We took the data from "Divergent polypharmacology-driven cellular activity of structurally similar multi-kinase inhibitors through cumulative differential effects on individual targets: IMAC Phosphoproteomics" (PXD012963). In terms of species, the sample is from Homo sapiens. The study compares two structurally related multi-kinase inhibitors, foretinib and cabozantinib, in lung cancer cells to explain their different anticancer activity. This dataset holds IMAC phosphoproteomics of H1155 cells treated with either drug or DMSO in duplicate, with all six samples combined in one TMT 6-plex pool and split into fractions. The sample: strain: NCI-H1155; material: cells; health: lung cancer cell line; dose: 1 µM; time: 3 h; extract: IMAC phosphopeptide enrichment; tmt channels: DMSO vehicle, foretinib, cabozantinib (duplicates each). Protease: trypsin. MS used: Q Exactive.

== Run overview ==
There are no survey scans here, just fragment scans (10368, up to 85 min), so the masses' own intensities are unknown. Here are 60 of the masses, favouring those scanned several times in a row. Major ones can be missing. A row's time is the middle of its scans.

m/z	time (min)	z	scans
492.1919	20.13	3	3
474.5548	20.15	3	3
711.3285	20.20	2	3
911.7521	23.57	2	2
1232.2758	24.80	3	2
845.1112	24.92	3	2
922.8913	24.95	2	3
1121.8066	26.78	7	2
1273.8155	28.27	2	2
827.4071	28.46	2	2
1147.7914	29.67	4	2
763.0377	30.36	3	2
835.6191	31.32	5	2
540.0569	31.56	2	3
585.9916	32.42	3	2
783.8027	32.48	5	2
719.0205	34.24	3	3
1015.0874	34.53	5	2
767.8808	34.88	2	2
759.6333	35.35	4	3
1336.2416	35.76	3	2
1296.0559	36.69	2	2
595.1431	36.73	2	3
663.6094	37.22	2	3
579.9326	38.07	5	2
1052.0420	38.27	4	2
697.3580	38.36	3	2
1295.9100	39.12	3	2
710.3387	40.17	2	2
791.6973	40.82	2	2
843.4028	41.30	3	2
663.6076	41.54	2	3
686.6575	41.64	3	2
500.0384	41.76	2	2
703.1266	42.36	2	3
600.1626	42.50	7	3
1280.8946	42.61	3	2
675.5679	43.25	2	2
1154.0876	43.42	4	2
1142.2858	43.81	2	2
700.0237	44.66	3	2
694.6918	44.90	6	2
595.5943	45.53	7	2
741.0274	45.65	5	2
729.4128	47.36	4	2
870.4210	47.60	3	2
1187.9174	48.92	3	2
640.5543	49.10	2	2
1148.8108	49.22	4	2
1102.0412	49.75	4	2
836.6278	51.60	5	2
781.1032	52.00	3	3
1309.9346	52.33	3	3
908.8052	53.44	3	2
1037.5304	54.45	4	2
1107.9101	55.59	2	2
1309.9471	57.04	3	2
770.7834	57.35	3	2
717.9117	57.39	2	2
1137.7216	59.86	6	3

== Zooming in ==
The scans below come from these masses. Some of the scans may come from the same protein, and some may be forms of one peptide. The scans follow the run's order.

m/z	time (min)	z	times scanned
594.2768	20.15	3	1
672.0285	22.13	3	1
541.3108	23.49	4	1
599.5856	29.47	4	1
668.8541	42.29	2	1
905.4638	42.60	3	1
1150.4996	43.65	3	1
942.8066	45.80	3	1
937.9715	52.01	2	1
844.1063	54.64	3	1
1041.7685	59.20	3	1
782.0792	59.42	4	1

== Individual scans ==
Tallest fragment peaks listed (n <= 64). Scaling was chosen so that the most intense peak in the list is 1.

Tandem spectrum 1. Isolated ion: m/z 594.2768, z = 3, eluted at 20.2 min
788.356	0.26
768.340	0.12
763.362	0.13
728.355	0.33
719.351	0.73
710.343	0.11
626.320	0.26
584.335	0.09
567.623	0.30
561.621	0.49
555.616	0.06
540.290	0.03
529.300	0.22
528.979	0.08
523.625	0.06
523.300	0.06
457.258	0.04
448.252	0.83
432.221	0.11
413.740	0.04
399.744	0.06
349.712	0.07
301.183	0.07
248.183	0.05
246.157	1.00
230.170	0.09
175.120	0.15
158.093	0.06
Suggested sequence: [TMT6plex]-AGSRPQS[Phospho]PSGDADAR (confidence 99%)
Annotated peaks:
y1-NH3	158.09
y1	175.12
cleaved tag	230.17
y2	246.16
b4++	301.18
b5++	349.71
b6++	413.74
y4	432.22
b7-H3PO4++	448.25
b9-H3PO4++	540.29
p-H3PO4+++	561.62
b4-NH3	584.34
b11-H3PO4++	626.32
b13-H3PO4++	719.35
b13++	768.34
y8	788.36

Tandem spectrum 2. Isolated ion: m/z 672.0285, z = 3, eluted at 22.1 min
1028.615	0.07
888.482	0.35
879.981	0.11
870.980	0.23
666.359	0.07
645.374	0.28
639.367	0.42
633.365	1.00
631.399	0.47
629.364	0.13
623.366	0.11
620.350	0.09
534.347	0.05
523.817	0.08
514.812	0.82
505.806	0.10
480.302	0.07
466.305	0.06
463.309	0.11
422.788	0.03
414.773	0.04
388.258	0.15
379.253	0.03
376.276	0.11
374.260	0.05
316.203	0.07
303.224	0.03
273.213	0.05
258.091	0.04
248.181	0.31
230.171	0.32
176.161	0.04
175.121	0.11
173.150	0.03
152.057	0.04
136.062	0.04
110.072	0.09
Suggested sequence: [TMT6plex]-SK[TMT6plex]TPSS[Phospho]PC[Carbamidomethyl]PASK[TMT6plex] (confidence 95%)
Annotated peaks:
cleaved tag	230.17
internal-PC[Carbamidomethyl]	258.09
y4++	316.20
y1	376.28
b3-H2O++	379.25
b3++	388.26
y2	463.31
b5++	480.30
b6-H3PO4++	514.81
y3	534.35
y4	631.40
p-H3PO4+++	639.37
p-NH3+++	666.36
y6	888.48
b6-H3PO4	1028.62

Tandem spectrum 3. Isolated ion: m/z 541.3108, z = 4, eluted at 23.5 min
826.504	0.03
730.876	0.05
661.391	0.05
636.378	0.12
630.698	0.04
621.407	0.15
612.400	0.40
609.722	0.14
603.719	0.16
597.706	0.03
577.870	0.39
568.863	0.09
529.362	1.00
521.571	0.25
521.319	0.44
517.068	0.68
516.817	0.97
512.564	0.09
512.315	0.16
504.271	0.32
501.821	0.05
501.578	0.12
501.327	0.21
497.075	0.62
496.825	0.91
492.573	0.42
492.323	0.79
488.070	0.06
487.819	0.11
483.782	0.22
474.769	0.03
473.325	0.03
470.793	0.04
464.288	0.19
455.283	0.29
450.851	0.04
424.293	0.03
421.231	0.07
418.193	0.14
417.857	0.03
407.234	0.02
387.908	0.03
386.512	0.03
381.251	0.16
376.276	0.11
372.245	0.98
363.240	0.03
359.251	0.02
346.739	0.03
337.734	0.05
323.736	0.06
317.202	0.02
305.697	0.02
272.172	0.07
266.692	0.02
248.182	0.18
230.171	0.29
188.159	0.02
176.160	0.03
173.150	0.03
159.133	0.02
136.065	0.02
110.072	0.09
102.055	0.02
Suggested sequence: [TMT6plex]-SK[TMT6plex]S[Phospho]PS[Phospho]PLK[TMT6plex]NK[TMT6plex] (confidence 95%)
Annotated peaks:
cleaved tag	230.17
b1	317.20
b2++	337.73
y1-NH3	359.25
b3-H3PO4++	372.25
y1	376.28
b3++	421.23
y3++	424.29
b5-H3PO4++	504.27
p-H3PO4++++	516.82
p-H3PO4++++ M+1	517.07
y5++	529.36
y7-H3PO4++	612.40
y7++	661.39

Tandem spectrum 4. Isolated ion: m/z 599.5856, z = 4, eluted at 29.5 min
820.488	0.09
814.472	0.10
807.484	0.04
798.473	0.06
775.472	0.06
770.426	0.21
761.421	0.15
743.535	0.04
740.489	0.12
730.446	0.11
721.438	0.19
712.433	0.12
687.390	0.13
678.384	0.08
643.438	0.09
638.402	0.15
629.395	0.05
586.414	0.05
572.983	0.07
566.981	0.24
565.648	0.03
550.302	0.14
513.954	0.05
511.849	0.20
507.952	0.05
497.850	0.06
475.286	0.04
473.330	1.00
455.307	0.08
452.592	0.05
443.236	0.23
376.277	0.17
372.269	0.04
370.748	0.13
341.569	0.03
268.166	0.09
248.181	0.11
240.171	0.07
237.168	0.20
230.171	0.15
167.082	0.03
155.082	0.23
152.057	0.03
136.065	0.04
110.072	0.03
Suggested sequence: [TMT6plex]-K[TMT6plex]RPS[Phospho]LPSS[Phospho]PSPGLPK[TMT6plex] (confidence 75%) / [TMT6plex]-K[TMT6plex]RPS[Phospho]LPS[Phospho]SPSPGLPK[TMT6plex] (confidence 15%) / [TMT6plex]-K[TMT6plex]RPS[Phospho]LPSSPS[Phospho]PGLPK[TMT6plex] (confidence 5%)
Annotated peaks, assuming the first:
internal-PG	155.08
cleaved tag	230.17
y2++	237.17
internal-PGL	268.17
y5++	370.75
b2++	372.27
y1	376.28
b4-H3PO4++	455.31
y2	473.33
b5-H3PO4++	511.85
y3	586.41
y4	643.44
b8-H3PO4++	687.39
y5	740.49
b2	743.54

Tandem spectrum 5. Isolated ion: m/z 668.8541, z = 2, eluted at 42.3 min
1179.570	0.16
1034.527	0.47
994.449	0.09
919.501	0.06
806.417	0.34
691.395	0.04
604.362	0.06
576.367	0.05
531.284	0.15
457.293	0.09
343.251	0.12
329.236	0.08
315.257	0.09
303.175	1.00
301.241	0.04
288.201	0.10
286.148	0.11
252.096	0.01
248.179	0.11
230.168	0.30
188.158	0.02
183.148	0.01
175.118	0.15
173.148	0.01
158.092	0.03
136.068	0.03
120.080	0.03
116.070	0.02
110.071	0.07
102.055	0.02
Suggested sequence: [TMT6plex]-INFSDLDQR (confidence 99%)
Annotated peaks:
imm(F)	120.08
y1-NH3	158.09
y1	175.12
cleaved tag	230.17
y2-NH3	286.15
y2	303.18
a1	315.26
b1	343.25
b2	457.29
y4	531.28
a3	576.37
b3	604.36
b4	691.40
b5	806.42
b6	919.50
y8	994.45
b7	1034.53

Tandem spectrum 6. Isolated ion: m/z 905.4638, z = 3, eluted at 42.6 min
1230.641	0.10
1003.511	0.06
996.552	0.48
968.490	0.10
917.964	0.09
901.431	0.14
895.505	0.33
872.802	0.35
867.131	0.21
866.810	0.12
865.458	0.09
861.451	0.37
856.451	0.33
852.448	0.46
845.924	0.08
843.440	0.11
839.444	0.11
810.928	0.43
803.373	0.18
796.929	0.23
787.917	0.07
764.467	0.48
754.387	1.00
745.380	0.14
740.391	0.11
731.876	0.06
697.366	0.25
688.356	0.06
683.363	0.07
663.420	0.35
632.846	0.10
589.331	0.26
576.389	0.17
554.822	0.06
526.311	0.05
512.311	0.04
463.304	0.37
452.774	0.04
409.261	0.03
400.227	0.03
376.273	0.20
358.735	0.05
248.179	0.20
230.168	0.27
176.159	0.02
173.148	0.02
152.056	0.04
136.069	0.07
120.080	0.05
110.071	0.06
Suggested sequence: [TMT6plex]-K[TMT6plex]ETSFGS[Phospho]SENITMTSLSK[TMT6plex] (confidence 90%) / [TMT6plex]-K[TMT6plex]ETSFGSS[Phospho]ENITMTSLSK[TMT6plex] (confidence 10%)
Annotated peaks, assuming the first:
imm(F)	120.08
cleaved tag	230.17
b2++	358.74
y1	376.27
b3++	409.26
b4++	452.77
y2	463.30
b5++	526.31
b6++	554.82
y3	576.39
b7-H3PO4++	589.33
b8-H3PO4++	632.85
y4	663.42
b9-H3PO4++	697.37
b10-H3PO4++	754.39
y5	764.47
b10++	803.37
b11-H3PO4++	810.93
b12-H3PO4++	861.45
p-H3PO4+++	872.80
y6	895.51
b12-H2O++	901.43
y7	996.55

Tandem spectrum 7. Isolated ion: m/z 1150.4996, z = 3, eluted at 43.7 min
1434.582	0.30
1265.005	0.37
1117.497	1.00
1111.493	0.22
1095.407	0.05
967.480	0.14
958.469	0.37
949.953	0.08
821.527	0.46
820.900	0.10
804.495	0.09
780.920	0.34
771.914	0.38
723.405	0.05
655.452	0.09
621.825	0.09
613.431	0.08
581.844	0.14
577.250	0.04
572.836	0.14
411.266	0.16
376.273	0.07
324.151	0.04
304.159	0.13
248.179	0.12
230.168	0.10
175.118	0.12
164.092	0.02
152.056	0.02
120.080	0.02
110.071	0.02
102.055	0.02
Suggested sequence: [TMT6plex]-LRRPS[Phospho]PPEPWDEEDGASC[Carbamidomethyl]STFFGSEER picked at isotope +2 (confidence 90%)
Annotated peaks:
imm(E)	102.06
imm(F)	120.08
y1	175.12
cleaved tag	230.17
y2	304.16
internal-PPE	324.15
b5-H3PO4++	411.27
b8-H3PO4++	572.84
y5	577.25
b8++	621.83
b3	655.45
b11-H3PO4++	771.91
b11++	820.90
b5-H3PO4	821.53
b13++	949.95
b14-H3PO4++	958.47
y22++	1265.01
y13	1434.58

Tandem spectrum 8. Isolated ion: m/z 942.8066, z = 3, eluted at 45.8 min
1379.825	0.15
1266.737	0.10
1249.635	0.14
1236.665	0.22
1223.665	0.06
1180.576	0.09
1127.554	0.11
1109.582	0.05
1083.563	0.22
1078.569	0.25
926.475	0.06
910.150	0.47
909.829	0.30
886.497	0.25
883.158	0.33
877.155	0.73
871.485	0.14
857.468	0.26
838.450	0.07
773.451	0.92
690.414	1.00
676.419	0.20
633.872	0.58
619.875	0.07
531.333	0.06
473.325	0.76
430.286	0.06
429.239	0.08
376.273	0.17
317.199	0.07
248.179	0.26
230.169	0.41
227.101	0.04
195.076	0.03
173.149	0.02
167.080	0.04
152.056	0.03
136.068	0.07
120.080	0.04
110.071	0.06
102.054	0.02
Suggested sequence: [TMT6plex]-SLTGSYAK[TMT6plex]LPS[Phospho]PEPSMS[Phospho]PK[TMT6plex] picked at isotope +2 (confidence 85%) / [TMT6plex]-SLTGSYAK[TMT6plex]LPS[Phospho]PEPS[Phospho]MSPK[TMT6plex] picked at isotope +2 (confidence 10%)
Annotated peaks, assuming the first:
imm(E)	102.05
internal-PE	227.10
cleaved tag	230.17
b1	317.20
y1	376.27
y6-H3PO4++	429.24
b2	430.29
y2	473.33
b3	531.33
b8++	633.87
b9++	690.41
b11-H3PO4++	773.45
b6	838.45
y6-H3PO4	857.47
b13-H3PO4++	886.50
b13-H2O++	926.48
y8-H3PO4	1083.56
b17-H3PO4++	1127.55
b8	1266.74
b9	1379.83

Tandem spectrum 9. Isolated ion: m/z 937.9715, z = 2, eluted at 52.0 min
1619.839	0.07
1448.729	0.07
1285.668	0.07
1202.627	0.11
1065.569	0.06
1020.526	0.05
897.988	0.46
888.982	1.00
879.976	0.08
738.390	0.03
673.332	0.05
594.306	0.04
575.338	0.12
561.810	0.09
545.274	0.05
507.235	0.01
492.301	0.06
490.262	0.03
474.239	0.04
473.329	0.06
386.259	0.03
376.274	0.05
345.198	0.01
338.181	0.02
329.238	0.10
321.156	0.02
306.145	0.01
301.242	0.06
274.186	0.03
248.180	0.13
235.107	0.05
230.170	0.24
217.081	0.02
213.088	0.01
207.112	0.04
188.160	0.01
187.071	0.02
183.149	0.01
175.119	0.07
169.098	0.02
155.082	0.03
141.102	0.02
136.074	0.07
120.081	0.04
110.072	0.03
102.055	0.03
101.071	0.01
Suggested sequence: [TMT6plex]-VYT[Phospho]HEVVTLWYR (confidence 99%)
Annotated peaks:
imm(E)	102.06
imm(H)	110.07
imm(Y)	136.07
y1	175.12
cleaved tag	230.17
a1	301.24
y2-NH3	321.16
b1	329.24
y2	338.18
b2	492.30
y3-NH3	507.24
b3-H3PO4	575.34
y5	738.39
p-H3PO4++	888.98
y8	1065.57
y9	1202.63
y10-H3PO4	1285.67
y11-H3PO4	1448.73

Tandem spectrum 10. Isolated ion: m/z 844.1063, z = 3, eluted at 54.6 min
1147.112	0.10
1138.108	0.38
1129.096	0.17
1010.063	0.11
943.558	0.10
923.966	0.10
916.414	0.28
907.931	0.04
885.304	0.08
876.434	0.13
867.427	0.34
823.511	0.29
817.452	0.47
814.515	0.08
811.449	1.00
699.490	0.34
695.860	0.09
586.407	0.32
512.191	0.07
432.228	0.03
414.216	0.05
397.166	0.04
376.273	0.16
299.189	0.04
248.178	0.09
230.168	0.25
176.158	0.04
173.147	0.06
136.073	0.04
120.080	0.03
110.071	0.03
Suggested sequence: [TMT6plex]-S[Phospho]DEEDFVK[TMT6plex]VEDLPLK[TMT6plex] (confidence 99%)
Annotated peaks:
imm(F)	120.08
cleaved tag	230.17
y1	376.27
b1	397.17
b2-H3PO4	414.22
b2	512.19
y3	586.41
b8-H3PO4++	695.86
y4	699.49
p-H3PO4+++	811.45
y5	814.52
y10++	823.51
b11-H3PO4++	867.43
b5	885.30
b11++	916.41
b12-H3PO4++	923.97
y6	943.56
y13++	1010.06

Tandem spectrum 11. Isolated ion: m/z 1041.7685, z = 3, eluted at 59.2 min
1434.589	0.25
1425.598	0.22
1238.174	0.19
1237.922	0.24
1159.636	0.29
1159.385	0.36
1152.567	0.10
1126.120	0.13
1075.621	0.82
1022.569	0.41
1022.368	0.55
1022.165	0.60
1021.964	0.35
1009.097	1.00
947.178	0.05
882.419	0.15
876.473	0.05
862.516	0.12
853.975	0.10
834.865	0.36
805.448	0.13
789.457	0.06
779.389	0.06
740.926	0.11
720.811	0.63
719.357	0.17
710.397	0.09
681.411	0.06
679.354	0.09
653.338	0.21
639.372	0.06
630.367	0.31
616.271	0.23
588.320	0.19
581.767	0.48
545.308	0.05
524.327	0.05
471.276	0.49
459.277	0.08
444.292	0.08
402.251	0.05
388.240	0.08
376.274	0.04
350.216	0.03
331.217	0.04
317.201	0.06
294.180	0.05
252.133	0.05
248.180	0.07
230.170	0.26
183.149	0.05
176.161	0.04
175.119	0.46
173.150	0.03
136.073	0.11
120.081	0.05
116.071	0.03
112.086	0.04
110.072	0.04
Suggested sequence: [TMT6plex]-SAAEMYGS[Phospho]SFDLDYDFQRDYYDR (confidence 70%) / [TMT6plex]-SAAEMYGSS[Phospho]FDLDYDFQRDYYDR (confidence 30%)
Annotated peaks, assuming the first:
imm(R-NH3)	112.09
imm(F)	120.08
imm(Y)	136.07
y1	175.12
cleaved tag	230.17
b1	317.20
b2	388.24
b3	459.28
y8++	581.77
b4	588.32
y4	616.27
b5	719.36
y10++	720.81
y12++	834.87
b6	882.42
p-H3PO4+++	1009.10

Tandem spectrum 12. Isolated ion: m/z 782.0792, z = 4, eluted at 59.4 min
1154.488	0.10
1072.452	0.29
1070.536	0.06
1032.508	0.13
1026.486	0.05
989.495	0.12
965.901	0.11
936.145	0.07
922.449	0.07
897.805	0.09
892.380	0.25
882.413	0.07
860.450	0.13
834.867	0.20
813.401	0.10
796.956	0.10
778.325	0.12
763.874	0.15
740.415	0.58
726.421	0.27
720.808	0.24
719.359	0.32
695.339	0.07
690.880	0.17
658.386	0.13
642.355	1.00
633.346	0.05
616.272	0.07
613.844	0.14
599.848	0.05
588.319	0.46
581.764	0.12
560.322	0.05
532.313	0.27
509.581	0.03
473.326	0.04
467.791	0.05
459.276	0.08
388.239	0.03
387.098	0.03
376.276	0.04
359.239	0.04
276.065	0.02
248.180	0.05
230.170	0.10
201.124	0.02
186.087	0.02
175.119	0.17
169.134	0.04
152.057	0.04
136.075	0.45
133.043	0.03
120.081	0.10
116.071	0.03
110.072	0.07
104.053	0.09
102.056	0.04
Suggested sequence: [TMT6plex]-SAAEMYGSS[Phospho]FDLDYDFQRDYYDR picked at isotope +2 (confidence 70%) / [TMT6plex]-SAAEMYGS[Phospho]SFDLDYDFQRDYYDR picked at isotope +2 (confidence 25%)
Annotated peaks, assuming the first:
imm(E)	102.06
imm(M)	104.05
imm(F)	120.08
imm(Y)	136.08
y1	175.12
cleaved tag	230.17
b2	388.24
b3	459.28
a4	560.32
y8++	581.76
b4	588.32
y4	616.27
b5	719.36
y10++	720.81
y11++	778.33
y12++	834.87
b6	882.41
y13++	892.38
y17-H3PO4++	1072.45

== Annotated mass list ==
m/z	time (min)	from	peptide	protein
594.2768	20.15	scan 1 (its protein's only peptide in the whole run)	[TMT6plex]-AGSRPQS[Phospho]PSGDADAR	KBTBD11 (rests on one peptide)
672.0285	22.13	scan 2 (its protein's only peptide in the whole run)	[TMT6plex]-SK[TMT6plex]TPSS[Phospho]PC[Carbamidomethyl]PASK[TMT6plex]	INCENP (rests on one peptide)
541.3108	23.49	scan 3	[TMT6plex]-SK[TMT6plex]S[Phospho]PS[Phospho]PLK[TMT6plex]NK[TMT6plex]	PCF11
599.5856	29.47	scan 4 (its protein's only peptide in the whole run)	[TMT6plex]-K[TMT6plex]RPS[Phospho]LPSS[Phospho]PSPGLPK[TMT6plex] (site uncertain)	TGFB1I1 (rests on one peptide)
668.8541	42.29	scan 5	[TMT6plex]-INFSDLDQR	PCM1
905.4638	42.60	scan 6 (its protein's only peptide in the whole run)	[TMT6plex]-K[TMT6plex]ETSFGS[Phospho]SENITMTSLSK[TMT6plex] (site uncertain)	SYNRG (rests on one peptide)
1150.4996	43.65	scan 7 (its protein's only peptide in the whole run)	[TMT6plex]-LRRPS[Phospho]PPEPWDEEDGASC[Carbamidomethyl]STFFGSEER picked at isotope +2	PHRF1 (rests on one peptide)
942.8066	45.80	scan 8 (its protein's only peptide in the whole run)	[TMT6plex]-SLTGSYAK[TMT6plex]LPS[Phospho]PEPSMS[Phospho]PK[TMT6plex] picked at isotope +2 (site uncertain)	CCP110 (rests on one peptide)
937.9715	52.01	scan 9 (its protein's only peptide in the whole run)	[TMT6plex]-VYT[Phospho]HEVVTLWYR	CDK1 (rests on one peptide)
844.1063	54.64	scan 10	[TMT6plex]-S[Phospho]DEEDFVK[TMT6plex]VEDLPLK[TMT6plex]	PCM1
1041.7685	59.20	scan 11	[TMT6plex]-SAAEMYGS[Phospho]SFDLDYDFQRDYYDR (site uncertain)	a variant or close relative of HNRNPC
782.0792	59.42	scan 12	[TMT6plex]-SAAEMYGSS[Phospho]FDLDYDFQRDYYDR picked at isotope +2 (site uncertain)	a variant or close relative of HNRNPC

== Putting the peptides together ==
- Scans 5 and 10: 2 peptides of Pericentriolar material 1 protein (PCM1, Q15154). These scans cover residues 107-115 and 1958-1972 of its 2024 residues.